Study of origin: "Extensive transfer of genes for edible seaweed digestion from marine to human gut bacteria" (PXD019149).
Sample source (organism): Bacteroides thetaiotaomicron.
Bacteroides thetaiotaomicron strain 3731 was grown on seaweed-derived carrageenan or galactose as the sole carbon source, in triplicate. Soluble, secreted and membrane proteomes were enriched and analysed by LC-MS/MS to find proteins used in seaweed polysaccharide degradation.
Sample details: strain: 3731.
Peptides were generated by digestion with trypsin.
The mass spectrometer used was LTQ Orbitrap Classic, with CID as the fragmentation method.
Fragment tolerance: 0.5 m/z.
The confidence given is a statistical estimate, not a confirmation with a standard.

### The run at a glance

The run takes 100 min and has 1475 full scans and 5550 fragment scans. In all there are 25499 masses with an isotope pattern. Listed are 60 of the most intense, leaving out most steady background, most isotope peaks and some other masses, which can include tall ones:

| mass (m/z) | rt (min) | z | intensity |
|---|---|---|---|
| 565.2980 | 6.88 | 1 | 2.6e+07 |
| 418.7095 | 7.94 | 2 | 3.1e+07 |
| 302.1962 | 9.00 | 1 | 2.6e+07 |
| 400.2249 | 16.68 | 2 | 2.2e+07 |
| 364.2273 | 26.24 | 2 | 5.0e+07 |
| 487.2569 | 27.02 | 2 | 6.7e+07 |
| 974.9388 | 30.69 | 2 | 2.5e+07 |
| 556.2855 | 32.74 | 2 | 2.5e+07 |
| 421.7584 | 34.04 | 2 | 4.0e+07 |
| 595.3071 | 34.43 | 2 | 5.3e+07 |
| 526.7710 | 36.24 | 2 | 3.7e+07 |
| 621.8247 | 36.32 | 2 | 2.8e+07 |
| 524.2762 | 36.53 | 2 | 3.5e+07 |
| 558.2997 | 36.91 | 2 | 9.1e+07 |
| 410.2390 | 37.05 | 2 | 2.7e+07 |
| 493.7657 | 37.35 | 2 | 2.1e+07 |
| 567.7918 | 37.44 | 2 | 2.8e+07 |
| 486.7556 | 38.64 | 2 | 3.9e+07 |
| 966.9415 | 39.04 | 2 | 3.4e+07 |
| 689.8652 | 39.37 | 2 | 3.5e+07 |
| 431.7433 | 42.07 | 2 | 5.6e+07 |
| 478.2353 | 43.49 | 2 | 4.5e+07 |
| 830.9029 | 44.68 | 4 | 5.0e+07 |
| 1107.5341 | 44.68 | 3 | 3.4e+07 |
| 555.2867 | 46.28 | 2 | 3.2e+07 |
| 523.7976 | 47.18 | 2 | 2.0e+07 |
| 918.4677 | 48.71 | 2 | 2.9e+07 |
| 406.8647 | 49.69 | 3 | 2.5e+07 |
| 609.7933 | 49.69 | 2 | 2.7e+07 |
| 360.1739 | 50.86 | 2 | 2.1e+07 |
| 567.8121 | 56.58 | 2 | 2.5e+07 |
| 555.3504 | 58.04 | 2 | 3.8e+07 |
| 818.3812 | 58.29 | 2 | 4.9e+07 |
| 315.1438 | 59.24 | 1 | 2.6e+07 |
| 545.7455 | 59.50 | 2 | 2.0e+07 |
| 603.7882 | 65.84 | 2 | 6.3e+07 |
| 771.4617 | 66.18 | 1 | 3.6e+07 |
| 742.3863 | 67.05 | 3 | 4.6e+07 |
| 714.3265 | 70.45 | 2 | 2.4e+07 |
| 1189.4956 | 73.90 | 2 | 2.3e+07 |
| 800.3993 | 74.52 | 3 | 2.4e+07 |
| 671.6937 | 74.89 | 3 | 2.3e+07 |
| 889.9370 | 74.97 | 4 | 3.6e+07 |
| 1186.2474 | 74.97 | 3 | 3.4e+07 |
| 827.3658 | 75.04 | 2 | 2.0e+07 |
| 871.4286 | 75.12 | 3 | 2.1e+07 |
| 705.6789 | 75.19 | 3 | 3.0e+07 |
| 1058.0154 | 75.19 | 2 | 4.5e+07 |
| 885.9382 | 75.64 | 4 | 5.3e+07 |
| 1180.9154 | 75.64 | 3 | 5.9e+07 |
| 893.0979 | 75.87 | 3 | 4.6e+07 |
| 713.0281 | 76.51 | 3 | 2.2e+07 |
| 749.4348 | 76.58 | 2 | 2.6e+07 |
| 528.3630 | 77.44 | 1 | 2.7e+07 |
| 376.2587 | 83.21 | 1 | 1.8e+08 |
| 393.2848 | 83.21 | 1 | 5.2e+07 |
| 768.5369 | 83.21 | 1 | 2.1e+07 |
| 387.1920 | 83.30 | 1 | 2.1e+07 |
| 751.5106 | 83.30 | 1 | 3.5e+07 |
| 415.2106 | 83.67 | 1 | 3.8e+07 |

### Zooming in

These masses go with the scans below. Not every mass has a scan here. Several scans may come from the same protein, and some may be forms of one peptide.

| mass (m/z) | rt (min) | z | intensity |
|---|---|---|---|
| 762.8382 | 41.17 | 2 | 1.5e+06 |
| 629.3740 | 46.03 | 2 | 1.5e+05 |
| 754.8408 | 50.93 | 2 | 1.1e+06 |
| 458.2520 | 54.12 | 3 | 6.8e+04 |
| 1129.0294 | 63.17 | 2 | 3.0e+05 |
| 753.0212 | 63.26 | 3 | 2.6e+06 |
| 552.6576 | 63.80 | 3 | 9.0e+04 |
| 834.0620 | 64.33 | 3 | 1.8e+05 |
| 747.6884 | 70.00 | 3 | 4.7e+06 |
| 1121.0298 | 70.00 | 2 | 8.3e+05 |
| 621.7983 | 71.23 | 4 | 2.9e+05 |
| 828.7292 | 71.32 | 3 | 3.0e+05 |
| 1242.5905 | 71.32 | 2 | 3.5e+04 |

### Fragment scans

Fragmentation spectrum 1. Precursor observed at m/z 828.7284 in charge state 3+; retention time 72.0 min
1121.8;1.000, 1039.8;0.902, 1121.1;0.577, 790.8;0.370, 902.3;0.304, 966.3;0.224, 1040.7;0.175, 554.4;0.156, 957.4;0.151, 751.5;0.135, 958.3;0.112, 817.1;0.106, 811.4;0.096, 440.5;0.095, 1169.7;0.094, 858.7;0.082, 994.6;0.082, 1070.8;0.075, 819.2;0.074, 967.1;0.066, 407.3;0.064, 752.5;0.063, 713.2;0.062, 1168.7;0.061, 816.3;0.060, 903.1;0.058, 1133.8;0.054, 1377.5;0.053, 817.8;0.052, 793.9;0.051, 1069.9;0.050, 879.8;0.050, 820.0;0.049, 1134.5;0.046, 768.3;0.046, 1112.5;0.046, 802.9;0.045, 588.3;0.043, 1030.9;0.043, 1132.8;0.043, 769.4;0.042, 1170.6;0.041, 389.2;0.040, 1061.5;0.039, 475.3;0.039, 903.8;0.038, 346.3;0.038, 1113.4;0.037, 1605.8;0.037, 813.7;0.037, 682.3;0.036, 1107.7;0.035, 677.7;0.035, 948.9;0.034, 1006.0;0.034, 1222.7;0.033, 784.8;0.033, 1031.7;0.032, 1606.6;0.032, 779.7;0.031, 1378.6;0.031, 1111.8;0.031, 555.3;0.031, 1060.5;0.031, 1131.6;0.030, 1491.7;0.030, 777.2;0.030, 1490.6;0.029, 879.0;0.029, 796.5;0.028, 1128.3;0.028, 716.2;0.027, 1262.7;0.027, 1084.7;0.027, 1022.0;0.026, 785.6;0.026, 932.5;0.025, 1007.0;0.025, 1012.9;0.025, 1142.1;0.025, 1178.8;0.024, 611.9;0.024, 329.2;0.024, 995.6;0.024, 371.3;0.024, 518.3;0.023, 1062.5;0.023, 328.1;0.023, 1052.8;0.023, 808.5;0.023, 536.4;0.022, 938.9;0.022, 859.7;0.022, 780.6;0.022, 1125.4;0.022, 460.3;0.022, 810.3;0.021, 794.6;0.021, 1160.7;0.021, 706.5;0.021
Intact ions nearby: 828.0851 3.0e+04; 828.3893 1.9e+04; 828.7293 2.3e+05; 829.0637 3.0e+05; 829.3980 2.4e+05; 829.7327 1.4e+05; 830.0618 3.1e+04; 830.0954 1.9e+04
Identified fragments: y3 = 346.3 | b3-H2O = 389.2 | b3 = 407.3 | y7 2+ = 440.5 | y4 = 475.3 | b4 = 554.4 | b4 isotope = 555.3 | y5 = 588.3 | y10 2+ = 611.9 | b5 = 682.3 | y6 = 751.5 | y19 3+ = 790.8 | y14 2+ or b14-H2O 2+ = 858.7 | y15 2+ = 902.3 | b7 = 932.5 | y16-H2O 2+ or y16-NH3 2+ = 957.4 | y16 2+ = 966.3 | y8 = 994.6 | y8 isotope = 995.6 | y17 2+ = 1039.8 | b8 = 1060.5 | y9 = 1107.7 | y18 2+ = 1121.1 | b9 = 1131.6 | b19 2+ = 1169.7 | y10 = 1222.7 | b10 = 1262.7 | b13 = 1605.8 | b13 isotope = 1606.6
Proposed peptide: DKYFQSYQAMDIDKYIEQAK
ID confidence: firm
Source protein: Uncharacterized protein (BatF92_07420, A0A679H727)

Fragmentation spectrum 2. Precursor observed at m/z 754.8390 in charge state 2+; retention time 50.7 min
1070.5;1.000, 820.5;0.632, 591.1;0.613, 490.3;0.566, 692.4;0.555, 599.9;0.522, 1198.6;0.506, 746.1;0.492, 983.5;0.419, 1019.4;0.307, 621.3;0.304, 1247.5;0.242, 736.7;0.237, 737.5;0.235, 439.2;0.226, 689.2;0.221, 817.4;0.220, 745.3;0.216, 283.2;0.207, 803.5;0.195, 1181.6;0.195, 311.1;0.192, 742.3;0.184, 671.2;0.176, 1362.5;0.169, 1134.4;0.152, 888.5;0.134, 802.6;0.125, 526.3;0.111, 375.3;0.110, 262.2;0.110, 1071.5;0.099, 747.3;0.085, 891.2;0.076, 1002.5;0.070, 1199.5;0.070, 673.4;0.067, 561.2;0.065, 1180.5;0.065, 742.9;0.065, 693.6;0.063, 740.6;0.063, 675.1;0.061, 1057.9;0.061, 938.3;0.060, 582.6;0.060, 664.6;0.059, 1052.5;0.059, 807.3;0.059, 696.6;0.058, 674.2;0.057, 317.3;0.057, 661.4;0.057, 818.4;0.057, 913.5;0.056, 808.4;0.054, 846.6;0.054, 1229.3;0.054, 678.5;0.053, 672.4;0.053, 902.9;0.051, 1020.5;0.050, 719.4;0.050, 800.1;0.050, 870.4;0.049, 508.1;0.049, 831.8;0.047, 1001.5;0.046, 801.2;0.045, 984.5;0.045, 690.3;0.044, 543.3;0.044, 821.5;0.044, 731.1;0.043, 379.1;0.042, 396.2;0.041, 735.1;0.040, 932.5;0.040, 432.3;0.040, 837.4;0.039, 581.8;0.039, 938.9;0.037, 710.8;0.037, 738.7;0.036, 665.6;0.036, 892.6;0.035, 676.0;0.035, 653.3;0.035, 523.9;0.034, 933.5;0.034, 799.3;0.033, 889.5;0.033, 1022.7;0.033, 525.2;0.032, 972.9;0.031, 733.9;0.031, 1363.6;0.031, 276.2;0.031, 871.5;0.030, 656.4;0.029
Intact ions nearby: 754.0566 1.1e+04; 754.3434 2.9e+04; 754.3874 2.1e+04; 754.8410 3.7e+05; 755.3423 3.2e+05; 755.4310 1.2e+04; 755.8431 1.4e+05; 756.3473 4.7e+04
Identified fragments: y2 = 262.2 | a2 = 283.2 | b2 = 311.1 | y3 = 375.3 | b3 = 439.2 | y4 = 490.3 | b4-H2O = 508.1 | b4 = 526.3 | y10 2+ = 599.9 | y5 = 621.3 | b5-H2O = 671.2 | b5 = 689.2 | b5 isotope = 690.3 | y6 = 692.4 | y6 isotope = 693.6 | prec-H2O 2+ = 746.1 | b6-H2O = 799.3 | b6 = 817.4 | b6 isotope = 818.4 | y7 = 820.5 | y7 isotope = 821.5 | b7-H2O = 870.4 | b7-H2O isotope = 871.5 | b7 = 888.5 | b7 isotope = 889.5 | y8 = 983.5 | y8 isotope = 984.5 | b8-H2O = 1001.5 | b8-NH3 = 1002.5 | b8 = 1019.4 | b8 isotope = 1020.5 | y9-H2O = 1052.5 | y9 = 1070.5 | y9 isotope = 1071.5 | b9 = 1134.4 | y10-H2O = 1180.5 | y10-NH3 = 1181.6 | y10 = 1198.6 | y10 isotope = 1199.5 | b10 = 1247.5 | b11 = 1362.5 | b11 isotope = 1363.6
Proposed peptide: YFQSYQAMDIDK
ID confidence: firm
Source protein: Uncharacterized protein (BatF92_07420, A0A679H727)

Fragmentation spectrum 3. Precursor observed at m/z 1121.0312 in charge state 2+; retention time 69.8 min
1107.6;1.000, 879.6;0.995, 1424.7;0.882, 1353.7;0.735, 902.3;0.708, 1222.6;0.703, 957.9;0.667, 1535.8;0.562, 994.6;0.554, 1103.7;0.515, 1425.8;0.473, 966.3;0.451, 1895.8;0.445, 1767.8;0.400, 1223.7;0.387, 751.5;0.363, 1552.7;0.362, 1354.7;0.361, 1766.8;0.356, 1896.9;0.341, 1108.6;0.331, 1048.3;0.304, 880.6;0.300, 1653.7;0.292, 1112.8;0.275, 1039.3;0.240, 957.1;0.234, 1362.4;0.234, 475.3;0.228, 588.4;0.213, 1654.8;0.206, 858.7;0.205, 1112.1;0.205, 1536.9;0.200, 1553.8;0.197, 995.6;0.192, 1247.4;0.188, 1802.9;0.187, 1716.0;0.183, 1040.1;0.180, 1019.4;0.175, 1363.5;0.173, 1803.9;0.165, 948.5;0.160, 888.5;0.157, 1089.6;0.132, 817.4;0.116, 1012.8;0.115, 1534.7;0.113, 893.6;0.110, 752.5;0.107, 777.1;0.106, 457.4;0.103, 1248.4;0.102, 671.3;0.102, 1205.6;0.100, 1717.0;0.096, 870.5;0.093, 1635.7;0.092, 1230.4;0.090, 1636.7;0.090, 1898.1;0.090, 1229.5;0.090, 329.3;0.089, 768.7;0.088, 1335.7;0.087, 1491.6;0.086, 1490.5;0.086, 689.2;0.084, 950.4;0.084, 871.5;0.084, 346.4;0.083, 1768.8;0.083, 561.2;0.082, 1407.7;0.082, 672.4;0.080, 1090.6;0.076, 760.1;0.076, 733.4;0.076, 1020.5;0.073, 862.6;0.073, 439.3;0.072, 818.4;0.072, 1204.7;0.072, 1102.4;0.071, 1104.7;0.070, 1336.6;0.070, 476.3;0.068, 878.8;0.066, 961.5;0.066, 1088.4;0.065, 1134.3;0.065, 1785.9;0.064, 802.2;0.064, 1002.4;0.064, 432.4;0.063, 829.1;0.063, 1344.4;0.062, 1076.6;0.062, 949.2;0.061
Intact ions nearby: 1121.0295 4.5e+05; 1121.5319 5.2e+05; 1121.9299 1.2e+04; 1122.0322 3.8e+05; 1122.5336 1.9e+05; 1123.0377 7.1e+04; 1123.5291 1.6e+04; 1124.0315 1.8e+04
Against scan 1, this peptide measures about 243.12 Da lighter. The peaks in common include scan 1's y4, y5, y6, y8, y9, y10, y15 2+ and y16 2+. Shifted by that mass: that scan's b5 to 439.3 (b3 here), b7 to 689.2 (b5 here), b8 to 817.4 (b6 here), b9 to 888.5 (b7 here), b10 to 1019.4 (b8 here).
Identified fragments: b3 = 439.3 | y4 = 475.3 | y4 isotope = 476.3 | y5 = 588.4 | b5-H2O = 671.3 | b5 = 689.2 | y6-H2O = 733.4 | y6 = 751.5 | y6 isotope = 752.5 | y13 2+ = 777.1 | b6 = 817.4 | b6 isotope = 818.4 | y14 2+ = 858.7 | b7-H2O = 870.5 | y7 = 879.6 | y7 isotope = 880.6 | b7 = 888.5 | y15 2+ = 902.3 | b15 2+ = 948.5 | y16-H2O 2+ = 957.1 | y16 2+ = 966.3 | y8 = 994.6 | y8 isotope = 995.6 | b8-NH3 = 1002.4 | b8 = 1019.4 | b8 isotope = 1020.5 | y9-H2O = 1089.6 | y9 = 1107.6 | y9 isotope = 1108.6 | prec-H2O 2+ = 1112.1 | b9 = 1134.3 | y10-H2O = 1204.7 | y10-NH3 = 1205.6 | y10 = 1222.6 | y10 isotope = 1223.7 | b10-H2O = 1229.5 | b10 = 1247.4 | b10 isotope = 1248.4 | y11-H2O = 1335.7 | b11-H2O = 1344.4 | y11 = 1353.7 | y11 isotope = 1354.7 | y12-NH3 = 1407.7 | y12 = 1424.7 | y12 isotope = 1425.8 | y13-H2O = 1534.7 | y13 = 1552.7 | y13 isotope = 1553.8 | b13-H2O = 1635.7 | b13 = 1653.7 | b13 isotope = 1654.8 | y14 = 1716.0 | y14 isotope = 1717.0 | b14 = 1766.8 | b14 isotope = 1767.8 | y15-NH3 = 1785.9 | y15 = 1802.9 | y15 isotope = 1803.9 | b15 = 1895.8 | b15 isotope = 1896.9
Proposed peptide: YFQSYQAMDIDKYIEQAK
ID confidence: firm
Source protein: Uncharacterized protein (BatF92_07420, A0A679H727)

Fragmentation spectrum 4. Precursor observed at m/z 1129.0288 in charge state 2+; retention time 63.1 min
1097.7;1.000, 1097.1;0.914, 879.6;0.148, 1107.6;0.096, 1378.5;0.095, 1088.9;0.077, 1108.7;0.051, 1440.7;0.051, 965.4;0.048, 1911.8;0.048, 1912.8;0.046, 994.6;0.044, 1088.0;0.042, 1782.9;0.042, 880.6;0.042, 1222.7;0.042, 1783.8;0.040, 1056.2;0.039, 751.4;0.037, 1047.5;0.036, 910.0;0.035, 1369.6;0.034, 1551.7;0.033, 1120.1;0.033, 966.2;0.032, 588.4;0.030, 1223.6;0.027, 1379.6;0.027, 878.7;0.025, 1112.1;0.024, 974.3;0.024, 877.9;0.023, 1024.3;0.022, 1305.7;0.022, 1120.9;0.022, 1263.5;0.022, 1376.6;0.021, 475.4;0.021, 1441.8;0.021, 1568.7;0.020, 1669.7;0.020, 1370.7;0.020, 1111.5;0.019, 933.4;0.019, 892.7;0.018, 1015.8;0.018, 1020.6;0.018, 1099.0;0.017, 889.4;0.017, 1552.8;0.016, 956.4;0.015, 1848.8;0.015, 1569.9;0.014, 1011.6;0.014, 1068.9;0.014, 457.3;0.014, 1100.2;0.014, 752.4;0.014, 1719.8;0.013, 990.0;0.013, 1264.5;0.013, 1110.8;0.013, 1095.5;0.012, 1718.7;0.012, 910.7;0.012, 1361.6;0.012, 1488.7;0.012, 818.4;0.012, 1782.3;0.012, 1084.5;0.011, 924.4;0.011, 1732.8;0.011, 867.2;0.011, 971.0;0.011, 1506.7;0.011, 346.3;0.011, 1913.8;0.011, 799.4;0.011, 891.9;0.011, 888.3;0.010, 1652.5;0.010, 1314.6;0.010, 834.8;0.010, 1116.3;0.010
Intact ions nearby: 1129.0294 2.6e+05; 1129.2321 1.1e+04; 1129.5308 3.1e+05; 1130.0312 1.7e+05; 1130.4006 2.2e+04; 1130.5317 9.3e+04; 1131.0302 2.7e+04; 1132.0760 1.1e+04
Relative to scan 3, the neutral mass is about 16.00 Da heavier. The peaks in common include scan 3's y4, y5, y6, y7, y8, y9 and y10. Moved by the same mass: scan 3's b10 to 1263.5, b13 to 1669.7, b14 to 1782.9, b15 to 1911.8, y11 to 1369.6.
Identified fragments: y4 = 475.4 | y5 = 588.4 | y6 = 751.4 | y6 isotope = 752.4 | y7 = 879.6 | y7 isotope = 880.6 | y15 2+ = 910.0 | y16 2+ = 974.3 | y8 = 994.6 | y9 = 1107.6 | y9 isotope = 1108.7 | prec-H2O 2+ = 1120.1 | y10 = 1222.7 | y10 isotope = 1223.6 | b10 = 1263.5 | b10 isotope = 1264.5 | y11 = 1369.6 | y11 isotope = 1370.7 | b11 = 1378.5 | b11 isotope = 1379.6 | y12 = 1440.7 | y12 isotope = 1441.8 | y13-NH3 = 1551.7 | y13-NH3 isotope = 1552.8 | y13 = 1568.7 | y13 isotope = 1569.9 | b13 = 1669.7 | b14 = 1782.9 | b14 isotope = 1783.8 | b15 = 1911.8 | b15 isotope = 1912.8
Proposed peptide: YFQSYQAM(+15.99)DIDKYIEQAK
ID confidence: firm
Source protein: Uncharacterized protein (BatF92_07420, A0A679H727)

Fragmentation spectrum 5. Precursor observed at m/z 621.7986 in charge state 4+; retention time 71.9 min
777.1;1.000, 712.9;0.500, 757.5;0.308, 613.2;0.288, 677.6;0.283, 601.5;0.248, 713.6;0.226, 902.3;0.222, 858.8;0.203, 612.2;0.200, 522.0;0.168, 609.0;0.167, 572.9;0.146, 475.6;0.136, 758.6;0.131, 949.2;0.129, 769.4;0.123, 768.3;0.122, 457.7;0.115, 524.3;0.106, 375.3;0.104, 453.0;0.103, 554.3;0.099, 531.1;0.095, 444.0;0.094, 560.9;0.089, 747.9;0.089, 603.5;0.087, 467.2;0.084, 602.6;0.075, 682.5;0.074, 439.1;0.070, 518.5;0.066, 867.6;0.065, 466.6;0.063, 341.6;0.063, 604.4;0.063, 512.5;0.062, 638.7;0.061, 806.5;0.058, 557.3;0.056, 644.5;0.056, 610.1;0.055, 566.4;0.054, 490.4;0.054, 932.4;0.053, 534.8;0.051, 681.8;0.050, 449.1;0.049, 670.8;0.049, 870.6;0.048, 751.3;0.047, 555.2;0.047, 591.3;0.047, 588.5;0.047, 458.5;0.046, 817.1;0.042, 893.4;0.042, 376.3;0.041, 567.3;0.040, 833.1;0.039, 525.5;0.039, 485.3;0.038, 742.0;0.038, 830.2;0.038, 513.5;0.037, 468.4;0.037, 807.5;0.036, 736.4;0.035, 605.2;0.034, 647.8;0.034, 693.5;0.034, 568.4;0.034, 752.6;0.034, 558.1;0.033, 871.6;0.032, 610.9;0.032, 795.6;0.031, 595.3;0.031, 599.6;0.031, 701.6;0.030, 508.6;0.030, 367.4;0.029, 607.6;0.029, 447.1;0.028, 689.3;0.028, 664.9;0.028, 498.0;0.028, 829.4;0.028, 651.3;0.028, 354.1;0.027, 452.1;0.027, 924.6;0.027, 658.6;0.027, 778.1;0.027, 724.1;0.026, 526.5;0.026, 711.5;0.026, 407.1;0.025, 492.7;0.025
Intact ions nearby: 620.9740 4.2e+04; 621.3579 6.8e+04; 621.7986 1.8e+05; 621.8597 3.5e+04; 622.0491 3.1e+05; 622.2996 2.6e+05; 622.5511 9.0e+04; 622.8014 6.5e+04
The same neutral mass as scan 1, at another charge and at about the same time. Shared peaks include scan 1's b4, b7, y10 2+ and y15 2+.
Identified fragments: b8 2+ = 531.1 | b4 = 554.3 | b4 isotope = 555.2 | y14 3+ or b14-H2O 3+ = 572.9 | y10 2+ = 612.2 | y11 2+ = 677.6 | y12 2+ = 712.9 | y18 3+ = 747.9 | b6 = 769.4 | y13 2+ = 777.1 | y14 2+ or b14-H2O 2+ = 858.8 | y15 2+ = 902.3 | b7 = 932.4 | b15 2+ = 949.2
Proposed peptide: DKYFQSYQAMDIDKYIEQAK
ID confidence: firm
Source protein: Uncharacterized protein (BatF92_07420, A0A679H727)

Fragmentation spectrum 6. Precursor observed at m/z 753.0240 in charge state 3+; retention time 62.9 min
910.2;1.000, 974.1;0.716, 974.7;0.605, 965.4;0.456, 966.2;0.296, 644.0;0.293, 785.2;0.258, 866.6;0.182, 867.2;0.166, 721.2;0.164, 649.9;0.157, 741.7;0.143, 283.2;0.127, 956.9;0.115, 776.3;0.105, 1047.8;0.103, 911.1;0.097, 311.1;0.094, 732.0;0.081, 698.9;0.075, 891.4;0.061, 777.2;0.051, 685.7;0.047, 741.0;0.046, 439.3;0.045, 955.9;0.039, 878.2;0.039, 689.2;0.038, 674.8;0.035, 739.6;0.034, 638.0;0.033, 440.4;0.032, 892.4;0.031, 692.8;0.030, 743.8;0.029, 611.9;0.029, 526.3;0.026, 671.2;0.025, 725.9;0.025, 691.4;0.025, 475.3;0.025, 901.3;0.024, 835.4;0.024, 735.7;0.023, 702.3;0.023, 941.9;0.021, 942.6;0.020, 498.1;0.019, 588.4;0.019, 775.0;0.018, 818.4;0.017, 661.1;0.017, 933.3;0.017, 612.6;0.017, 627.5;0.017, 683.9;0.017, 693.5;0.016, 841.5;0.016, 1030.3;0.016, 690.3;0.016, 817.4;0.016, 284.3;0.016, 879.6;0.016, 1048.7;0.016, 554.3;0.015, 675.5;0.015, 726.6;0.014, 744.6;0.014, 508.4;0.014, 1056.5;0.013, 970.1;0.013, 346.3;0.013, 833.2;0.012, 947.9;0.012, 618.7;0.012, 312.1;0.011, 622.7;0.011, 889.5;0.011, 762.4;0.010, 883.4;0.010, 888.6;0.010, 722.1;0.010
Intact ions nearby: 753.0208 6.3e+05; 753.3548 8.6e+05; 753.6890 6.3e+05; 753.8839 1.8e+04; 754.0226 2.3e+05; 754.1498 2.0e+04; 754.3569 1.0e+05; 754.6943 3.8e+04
The same neutral mass as scan 4, in a different charge state and at about the same time. Recurring here: scan 4's y4, y15 2+ and y16 2+.
Identified fragments: a2 = 283.2 | b2 = 311.1 | b3 = 439.3 | y4 = 475.3 | b4 = 526.3 | y10 2+ = 611.9 | y16 3+ = 649.9 | b5-H2O = 671.2 | y11 2+ = 685.7 | b5 = 689.2 | b5 isotope = 690.3 | y12 2+ = 721.2 | y13-NH3 2+ or y13-H2O 2+ = 776.3 | y13 2+ = 785.2 | b13 2+ = 835.4 | y14 2+ = 866.6 | y15 2+ = 910.2 | b15 2+ = 956.9 | y16-H2O 2+ or y16-NH3 2+ = 965.4 | y16 2+ = 974.1 | y17 2+ = 1047.8
Proposed peptide: YFQSYQAM(+15.99)DIDKYIEQAK
ID confidence: good
Source protein: Uncharacterized protein (BatF92_07420, A0A679H727)

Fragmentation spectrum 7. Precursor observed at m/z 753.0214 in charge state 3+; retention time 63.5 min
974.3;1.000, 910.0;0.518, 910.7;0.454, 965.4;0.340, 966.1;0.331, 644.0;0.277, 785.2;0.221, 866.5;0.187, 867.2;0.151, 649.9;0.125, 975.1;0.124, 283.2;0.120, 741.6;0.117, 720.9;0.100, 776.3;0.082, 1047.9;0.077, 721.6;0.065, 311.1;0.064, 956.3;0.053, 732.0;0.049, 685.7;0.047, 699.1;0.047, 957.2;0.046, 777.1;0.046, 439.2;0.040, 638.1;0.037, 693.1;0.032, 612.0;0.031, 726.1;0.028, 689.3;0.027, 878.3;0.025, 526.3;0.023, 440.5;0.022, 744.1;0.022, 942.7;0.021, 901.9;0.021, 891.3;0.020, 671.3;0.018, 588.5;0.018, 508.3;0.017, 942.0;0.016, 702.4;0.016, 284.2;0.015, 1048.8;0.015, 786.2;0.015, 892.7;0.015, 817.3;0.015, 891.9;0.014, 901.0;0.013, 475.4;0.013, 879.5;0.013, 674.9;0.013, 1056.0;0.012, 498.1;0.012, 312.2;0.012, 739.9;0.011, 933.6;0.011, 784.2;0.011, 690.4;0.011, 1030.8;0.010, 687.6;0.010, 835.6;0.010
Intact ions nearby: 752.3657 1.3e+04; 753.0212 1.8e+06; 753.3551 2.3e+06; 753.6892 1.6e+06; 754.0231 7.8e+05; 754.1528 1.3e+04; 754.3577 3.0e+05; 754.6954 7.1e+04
The same precursor as scan 6. The peaks in common include scan 6's y10 2+, y11 2+, y12 2+, y13 2+, y14 2+, y15 2+, y16 2+ and y16 3+.
Identified fragments: a2 = 283.2 | b2 = 311.1 | b3 = 439.2 | y7 2+ = 440.5 | b4 = 526.3 | y10 2+ = 612.0 | y16-H2O 3+ or y16-NH3 3+ = 644.0 | y16 3+ = 649.9 | y11 2+ = 685.7 | b5 = 689.3 | b5 isotope = 690.4 | y12 2+ = 720.9 | y13-H2O 2+ or y13-NH3 2+ = 776.3 | y13 2+ = 785.2 | y14 2+ = 866.5 | y15 2+ = 910.0 | b15 2+ = 956.3 | y16 2+ = 974.3
Proposed peptide: YFQSYQAM(+15.99)DIDKYIEQAK
ID confidence: firm
Source protein: Uncharacterized protein (BatF92_07420, A0A679H727)

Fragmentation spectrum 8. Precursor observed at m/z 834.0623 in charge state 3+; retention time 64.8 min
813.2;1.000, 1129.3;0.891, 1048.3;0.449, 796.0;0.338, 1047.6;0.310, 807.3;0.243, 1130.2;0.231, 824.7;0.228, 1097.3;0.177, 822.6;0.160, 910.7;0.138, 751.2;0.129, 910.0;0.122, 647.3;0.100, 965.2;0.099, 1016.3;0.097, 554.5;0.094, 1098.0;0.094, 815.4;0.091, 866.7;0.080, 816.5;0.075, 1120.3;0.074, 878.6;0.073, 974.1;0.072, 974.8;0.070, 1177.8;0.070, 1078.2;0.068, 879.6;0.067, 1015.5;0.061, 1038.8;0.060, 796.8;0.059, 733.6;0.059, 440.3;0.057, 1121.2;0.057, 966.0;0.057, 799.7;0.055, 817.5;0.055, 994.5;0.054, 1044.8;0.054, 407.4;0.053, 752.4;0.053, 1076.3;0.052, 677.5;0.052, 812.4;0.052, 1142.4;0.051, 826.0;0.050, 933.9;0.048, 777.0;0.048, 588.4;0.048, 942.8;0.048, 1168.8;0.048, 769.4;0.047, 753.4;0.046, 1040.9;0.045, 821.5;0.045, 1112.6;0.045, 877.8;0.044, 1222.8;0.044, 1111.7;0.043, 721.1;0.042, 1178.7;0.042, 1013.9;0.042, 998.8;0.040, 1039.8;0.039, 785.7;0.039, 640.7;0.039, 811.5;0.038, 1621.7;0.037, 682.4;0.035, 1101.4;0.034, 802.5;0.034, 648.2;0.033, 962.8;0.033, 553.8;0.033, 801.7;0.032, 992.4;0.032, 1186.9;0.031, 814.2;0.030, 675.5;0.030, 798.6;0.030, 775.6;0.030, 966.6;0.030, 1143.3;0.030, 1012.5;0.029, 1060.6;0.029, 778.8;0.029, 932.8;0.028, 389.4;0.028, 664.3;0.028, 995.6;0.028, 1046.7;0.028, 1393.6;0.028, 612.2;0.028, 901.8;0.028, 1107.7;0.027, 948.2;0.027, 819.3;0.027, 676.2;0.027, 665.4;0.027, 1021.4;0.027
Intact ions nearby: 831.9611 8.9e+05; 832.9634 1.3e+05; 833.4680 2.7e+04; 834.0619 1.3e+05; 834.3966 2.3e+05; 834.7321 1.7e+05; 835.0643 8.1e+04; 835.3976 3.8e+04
Against scan 1, the neutral mass is about 16.00 Da heavier. Recurring here: scan 1's b5, b8, y5, y8, y9 and y10. Moved by the same mass, divided by the ion's charge: that scan's b13 to 1621.7, y15 2+ to 910.0, y16 2+ to 974.1, y17 2+ to 1047.6, y18 2+ to 1129.3.
Identified fragments: y9 2+ = 554.5 | y5 = 588.4 | b5-H2O = 664.3 | b5 = 682.4 | y6 or b6-H2O = 751.2 | b6 = 769.4 | y19 3+ = 796.0 | y15 2+ = 910.0 | y16-H2O 2+ = 965.2 | y16 2+ = 974.1 | y8 = 994.5 | y8 isotope = 995.6 | y17 2+ = 1047.6 | b8 = 1060.6 | y9 = 1107.7 | y18 2+ = 1129.3 | y10 = 1222.8 | b11 = 1393.6 | b13 = 1621.7
Proposed peptide: DKYFQSYQAM(+15.99)DIDKYIEQAK
ID confidence: firm
Source protein: Uncharacterized protein (BatF92_07420, A0A679H727)

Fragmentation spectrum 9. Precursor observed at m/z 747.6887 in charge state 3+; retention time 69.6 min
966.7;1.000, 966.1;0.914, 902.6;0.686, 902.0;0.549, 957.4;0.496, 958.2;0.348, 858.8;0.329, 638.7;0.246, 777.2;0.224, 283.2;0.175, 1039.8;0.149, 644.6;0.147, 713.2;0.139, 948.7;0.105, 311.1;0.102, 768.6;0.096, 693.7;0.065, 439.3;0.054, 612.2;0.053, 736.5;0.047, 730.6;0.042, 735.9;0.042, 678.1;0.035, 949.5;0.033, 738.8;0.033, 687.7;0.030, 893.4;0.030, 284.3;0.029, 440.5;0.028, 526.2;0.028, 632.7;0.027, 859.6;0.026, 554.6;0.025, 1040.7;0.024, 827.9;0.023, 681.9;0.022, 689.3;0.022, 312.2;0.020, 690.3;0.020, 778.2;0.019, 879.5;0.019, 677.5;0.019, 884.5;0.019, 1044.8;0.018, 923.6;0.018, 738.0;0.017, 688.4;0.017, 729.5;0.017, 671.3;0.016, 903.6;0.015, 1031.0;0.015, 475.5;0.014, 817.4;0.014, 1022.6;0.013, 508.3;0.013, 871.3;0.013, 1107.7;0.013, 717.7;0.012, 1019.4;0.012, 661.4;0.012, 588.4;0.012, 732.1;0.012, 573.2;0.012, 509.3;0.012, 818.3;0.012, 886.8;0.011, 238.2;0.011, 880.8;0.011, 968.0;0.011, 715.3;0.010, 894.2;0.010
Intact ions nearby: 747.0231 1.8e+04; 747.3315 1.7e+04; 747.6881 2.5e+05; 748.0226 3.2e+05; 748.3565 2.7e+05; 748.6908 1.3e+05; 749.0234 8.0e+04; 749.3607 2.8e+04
Same neutral mass as scan 3, at another charge and at about the same time. Shared peaks include that scan's b3, b5, b15 2+, y13 2+, y14 2+, y15 2+ and y16 2+.
Identified fragments: a2 = 283.2 | b2 = 311.1 | b3 = 439.3 | b4 = 526.2 | y9 2+ = 554.6 | y10 2+ = 612.2 | y16-H2O 3+ or y16-NH3 3+ = 638.7 | y16 3+ = 644.6 | b11 2+ = 681.9 | b5 = 689.3 | y12 2+ = 713.2 | y13 2+ = 777.2 | y14 2+ = 858.8 | y15 2+ = 902.0 | b15 2+ = 948.7 | y16 2+ = 966.1 | y17 2+ = 1039.8
Proposed peptide: YFQSYQAMDIDKYIEQAK
ID confidence: firm
Source protein: Uncharacterized protein (BatF92_07420, A0A679H727)

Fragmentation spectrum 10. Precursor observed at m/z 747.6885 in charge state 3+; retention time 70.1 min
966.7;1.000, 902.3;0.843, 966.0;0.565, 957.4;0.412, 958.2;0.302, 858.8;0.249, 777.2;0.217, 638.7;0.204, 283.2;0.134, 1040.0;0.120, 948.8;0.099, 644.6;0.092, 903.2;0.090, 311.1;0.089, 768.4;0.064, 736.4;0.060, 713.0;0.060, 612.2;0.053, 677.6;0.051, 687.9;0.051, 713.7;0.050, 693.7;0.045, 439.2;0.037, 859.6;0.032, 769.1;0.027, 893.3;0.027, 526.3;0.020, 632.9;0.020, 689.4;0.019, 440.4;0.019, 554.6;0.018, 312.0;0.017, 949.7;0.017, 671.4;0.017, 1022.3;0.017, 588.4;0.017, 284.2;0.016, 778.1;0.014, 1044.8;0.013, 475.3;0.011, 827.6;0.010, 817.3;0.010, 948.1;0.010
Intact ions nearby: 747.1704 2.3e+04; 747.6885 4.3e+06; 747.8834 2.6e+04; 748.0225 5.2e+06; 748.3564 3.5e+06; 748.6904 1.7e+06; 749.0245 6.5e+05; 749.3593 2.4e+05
Same precursor as scan 9. Recurring here: scan 9's b15 2+, y10 2+, y12 2+, y13 2+, y14 2+, y15 2+, y16 2+ and y16 3+.
Identified fragments: a2 = 283.2 | b2 = 311.1 | b3 = 439.2 | b4 = 526.3 | y10 2+ = 612.2 | y16-H2O 3+ or y16-NH3 3+ = 638.7 | y16 3+ = 644.6 | y11 2+ = 677.6 | y12 2+ = 713.0 | y13 2+ = 777.2 | y14 2+ = 858.8 | y15 2+ = 902.3 | b15 2+ = 948.8 | y16 2+ = 966.0
Proposed peptide: YFQSYQAMDIDKYIEQAK
ID confidence: firm
Source protein: Uncharacterized protein (BatF92_07420, A0A679H727)

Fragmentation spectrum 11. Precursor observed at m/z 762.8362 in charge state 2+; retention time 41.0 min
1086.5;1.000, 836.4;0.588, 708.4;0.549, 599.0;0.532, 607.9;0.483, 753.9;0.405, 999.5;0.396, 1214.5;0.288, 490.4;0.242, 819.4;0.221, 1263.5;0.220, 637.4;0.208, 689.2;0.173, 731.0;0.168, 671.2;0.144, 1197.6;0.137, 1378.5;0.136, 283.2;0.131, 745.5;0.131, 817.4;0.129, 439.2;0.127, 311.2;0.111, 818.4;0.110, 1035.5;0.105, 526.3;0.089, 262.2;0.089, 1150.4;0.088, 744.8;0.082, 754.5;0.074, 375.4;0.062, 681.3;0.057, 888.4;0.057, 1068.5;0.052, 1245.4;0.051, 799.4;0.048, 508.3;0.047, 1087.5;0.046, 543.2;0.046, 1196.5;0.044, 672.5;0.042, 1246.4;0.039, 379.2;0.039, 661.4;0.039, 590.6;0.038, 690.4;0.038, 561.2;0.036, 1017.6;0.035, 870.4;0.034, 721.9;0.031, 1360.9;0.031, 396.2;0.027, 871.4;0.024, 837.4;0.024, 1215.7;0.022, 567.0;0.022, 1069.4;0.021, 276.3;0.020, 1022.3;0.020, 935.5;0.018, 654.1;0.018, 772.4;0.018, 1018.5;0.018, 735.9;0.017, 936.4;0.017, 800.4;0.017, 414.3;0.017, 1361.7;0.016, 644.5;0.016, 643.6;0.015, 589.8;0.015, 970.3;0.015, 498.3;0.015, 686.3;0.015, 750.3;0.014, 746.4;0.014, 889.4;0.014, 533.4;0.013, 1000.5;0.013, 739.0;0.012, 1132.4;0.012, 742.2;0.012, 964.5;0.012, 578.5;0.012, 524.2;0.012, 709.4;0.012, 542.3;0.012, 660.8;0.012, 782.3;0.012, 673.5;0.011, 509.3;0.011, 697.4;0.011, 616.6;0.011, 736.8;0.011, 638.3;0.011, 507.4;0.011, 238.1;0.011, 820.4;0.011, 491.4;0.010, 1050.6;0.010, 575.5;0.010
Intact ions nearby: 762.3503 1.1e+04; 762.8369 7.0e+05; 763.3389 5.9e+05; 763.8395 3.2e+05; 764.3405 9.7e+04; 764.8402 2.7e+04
Relative to scan 2, the neutral mass is about 15.99 Da heavier. Shared peaks include scan 2's b3, b4, b5, b6, b7, y2, y3 and y4. Moved by the same mass: that scan's b8 to 1035.5, b9 to 1150.4, b10 to 1263.5, b11 to 1378.5, y5 to 637.4.
Identified fragments: y2 = 262.2 | a2 = 283.2 | b2 = 311.2 | y3 = 375.4 | b3 = 439.2 | y4 = 490.4 | y4 isotope = 491.4 | b4-H2O = 508.3 | b4 = 526.3 | y10-H2O 2+ = 599.0 | y10 2+ = 607.9 | y5 = 637.4 | y5 isotope = 638.3 | a5 = 661.4 | b5-H2O = 671.2 | y11 2+ = 681.3 | b5 = 689.2 | y6 = 708.4 | y6 isotope = 709.4 | prec-H2O 2+ = 753.9 | b6-H2O = 799.4 | b6 = 817.4 | y7-NH3 = 819.4 | y7-NH3 isotope = 820.4 | y7 = 836.4 | y7 isotope = 837.4 | b7-H2O = 870.4 | b7 = 888.4 | b7 isotope = 889.4 | y8 = 999.5 | y8 isotope = 1000.5 | b8-H2O = 1017.6 | b8-H2O isotope = 1018.5 | b8 = 1035.5 | y9-H2O = 1068.5 | y9 = 1086.5 | y9 isotope = 1087.5 | b9 = 1150.4 | y10-H2O = 1196.5 | y10-NH3 = 1197.6 | y10 = 1214.5 | y10 isotope = 1215.7 | b10 = 1263.5 | b11 = 1378.5
Proposed peptide: YFQSYQAM(+15.99)DIDK
ID confidence: firm
Source protein: Uncharacterized protein (BatF92_07420, A0A679H727)

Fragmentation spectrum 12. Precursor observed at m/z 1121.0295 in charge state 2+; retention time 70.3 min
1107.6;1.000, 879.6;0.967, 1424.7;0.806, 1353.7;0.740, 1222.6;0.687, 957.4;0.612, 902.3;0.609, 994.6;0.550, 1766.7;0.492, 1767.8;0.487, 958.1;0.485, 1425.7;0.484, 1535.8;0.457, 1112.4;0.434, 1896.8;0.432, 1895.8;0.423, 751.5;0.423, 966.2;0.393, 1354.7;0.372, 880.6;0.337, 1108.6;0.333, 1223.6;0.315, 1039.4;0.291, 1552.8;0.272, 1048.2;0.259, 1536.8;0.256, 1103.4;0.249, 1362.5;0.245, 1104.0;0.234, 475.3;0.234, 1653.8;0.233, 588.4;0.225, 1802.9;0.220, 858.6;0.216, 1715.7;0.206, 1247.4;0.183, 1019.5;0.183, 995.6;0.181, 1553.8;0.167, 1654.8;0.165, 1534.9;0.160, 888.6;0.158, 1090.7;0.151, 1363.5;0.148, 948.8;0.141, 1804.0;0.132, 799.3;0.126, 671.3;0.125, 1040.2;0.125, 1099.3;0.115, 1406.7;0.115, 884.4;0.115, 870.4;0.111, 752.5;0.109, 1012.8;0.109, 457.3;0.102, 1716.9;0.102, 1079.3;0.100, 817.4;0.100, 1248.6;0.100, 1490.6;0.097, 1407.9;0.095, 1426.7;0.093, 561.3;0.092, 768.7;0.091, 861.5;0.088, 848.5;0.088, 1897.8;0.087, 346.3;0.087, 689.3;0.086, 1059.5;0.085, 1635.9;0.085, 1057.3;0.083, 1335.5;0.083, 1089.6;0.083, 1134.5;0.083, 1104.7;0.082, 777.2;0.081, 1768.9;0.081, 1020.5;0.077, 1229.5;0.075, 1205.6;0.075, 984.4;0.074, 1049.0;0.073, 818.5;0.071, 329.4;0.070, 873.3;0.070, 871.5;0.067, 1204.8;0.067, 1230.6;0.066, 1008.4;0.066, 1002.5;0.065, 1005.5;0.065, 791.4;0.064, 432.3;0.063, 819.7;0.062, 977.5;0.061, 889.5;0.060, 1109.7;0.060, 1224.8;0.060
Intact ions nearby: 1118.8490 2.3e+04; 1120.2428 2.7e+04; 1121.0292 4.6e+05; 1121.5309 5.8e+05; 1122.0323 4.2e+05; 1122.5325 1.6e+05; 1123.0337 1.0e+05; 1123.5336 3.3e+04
The same neutral mass as scan 9, at another charge. Shared peaks include scan 9's b5, y13 2+, y14 2+, y15 2+ and y16 2+.
Identified fragments: y3 = 346.3 | y4 = 475.3 | y5 = 588.4 | b5-H2O = 671.3 | b5 = 689.3 | y6 = 751.5 | y6 isotope = 752.5 | y13 2+ = 777.2 | b6-H2O = 799.3 | b6 = 817.4 | y14 2+ = 858.6 | y7-H2O = 861.5 | b7-H2O = 870.4 | y7 = 879.6 | y7 isotope = 880.6 | b7 = 888.6 | b7 isotope = 889.5 | y15 2+ = 902.3 | y16 2+ = 966.2 | y8-NH3 = 977.5 | y8 = 994.6 | y8 isotope = 995.6 | b8-NH3 = 1002.5 | b8 = 1019.5 | b8 isotope = 1020.5 | y9-H2O = 1089.6 | y9 = 1107.6 | y9 isotope = 1108.6 | prec-H2O 2+ = 1112.4 | b9 = 1134.5 | y10-H2O = 1204.8 | y10-NH3 = 1205.6 | y10 = 1222.6 | y10 isotope = 1223.6 | b10-H2O = 1229.5 | b10 = 1247.4 | b10 isotope = 1248.6 | y11 = 1353.7 | y11 isotope = 1354.7 | b11 = 1362.5 | b11 isotope = 1363.5 | y12-H2O = 1406.7 | y12-H2O isotope = 1407.9 | y12 = 1424.7 | y12 isotope = 1425.7 | b12 = 1490.6 | y13 = 1552.8 | y13 isotope = 1553.8 | b13 = 1653.8 | b13 isotope = 1654.8 | y14 = 1715.7 | y14 isotope = 1716.9 | b14 = 1766.7 | b14 isotope = 1767.8 | y15 = 1802.9 | y15 isotope = 1804.0 | b15 = 1895.8 | b15 isotope = 1896.8
Proposed peptide: YFQSYQAMDIDKYIEQAK
ID confidence: firm
Source protein: Uncharacterized protein (BatF92_07420, A0A679H727)

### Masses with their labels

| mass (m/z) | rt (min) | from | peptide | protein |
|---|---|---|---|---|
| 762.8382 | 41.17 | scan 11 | YFQSYQAM(+15.99)DIDK | Uncharacterized protein (A0A679H727) |
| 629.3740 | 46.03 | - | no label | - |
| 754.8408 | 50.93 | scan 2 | YFQSYQAMDIDK | Uncharacterized protein (A0A679H727) |
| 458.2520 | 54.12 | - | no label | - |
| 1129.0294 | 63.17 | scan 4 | YFQSYQAM(+15.99)DIDKYIEQAK | Uncharacterized protein (A0A679H727) |
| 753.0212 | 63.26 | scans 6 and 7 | YFQSYQAM(+15.99)DIDKYIEQAK | Uncharacterized protein (A0A679H727) |
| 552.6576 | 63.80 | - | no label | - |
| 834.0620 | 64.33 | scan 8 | DKYFQSYQAM(+15.99)DIDKYIEQAK | Uncharacterized protein (A0A679H727) |
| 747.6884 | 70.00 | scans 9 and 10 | YFQSYQAMDIDKYIEQAK | Uncharacterized protein (A0A679H727) |
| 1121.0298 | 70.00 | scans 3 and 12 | YFQSYQAMDIDKYIEQAK | Uncharacterized protein (A0A679H727) |
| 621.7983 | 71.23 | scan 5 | DKYFQSYQAMDIDKYIEQAK | Uncharacterized protein (A0A679H727) |
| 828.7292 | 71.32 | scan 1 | DKYFQSYQAMDIDKYIEQAK | Uncharacterized protein (A0A679H727) |
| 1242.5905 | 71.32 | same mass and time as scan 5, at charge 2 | DKYFQSYQAMDIDKYIEQAK | Uncharacterized protein (A0A679H727) |

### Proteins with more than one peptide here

- Scans 1, 2, 3, 4, 5, 6, 7, 8, 9, 10, 11 and 12: 3 peptides of Uncharacterized protein (BatF92_07420, A0A679H727). These scans cover residues 214-233 of its 237 residues.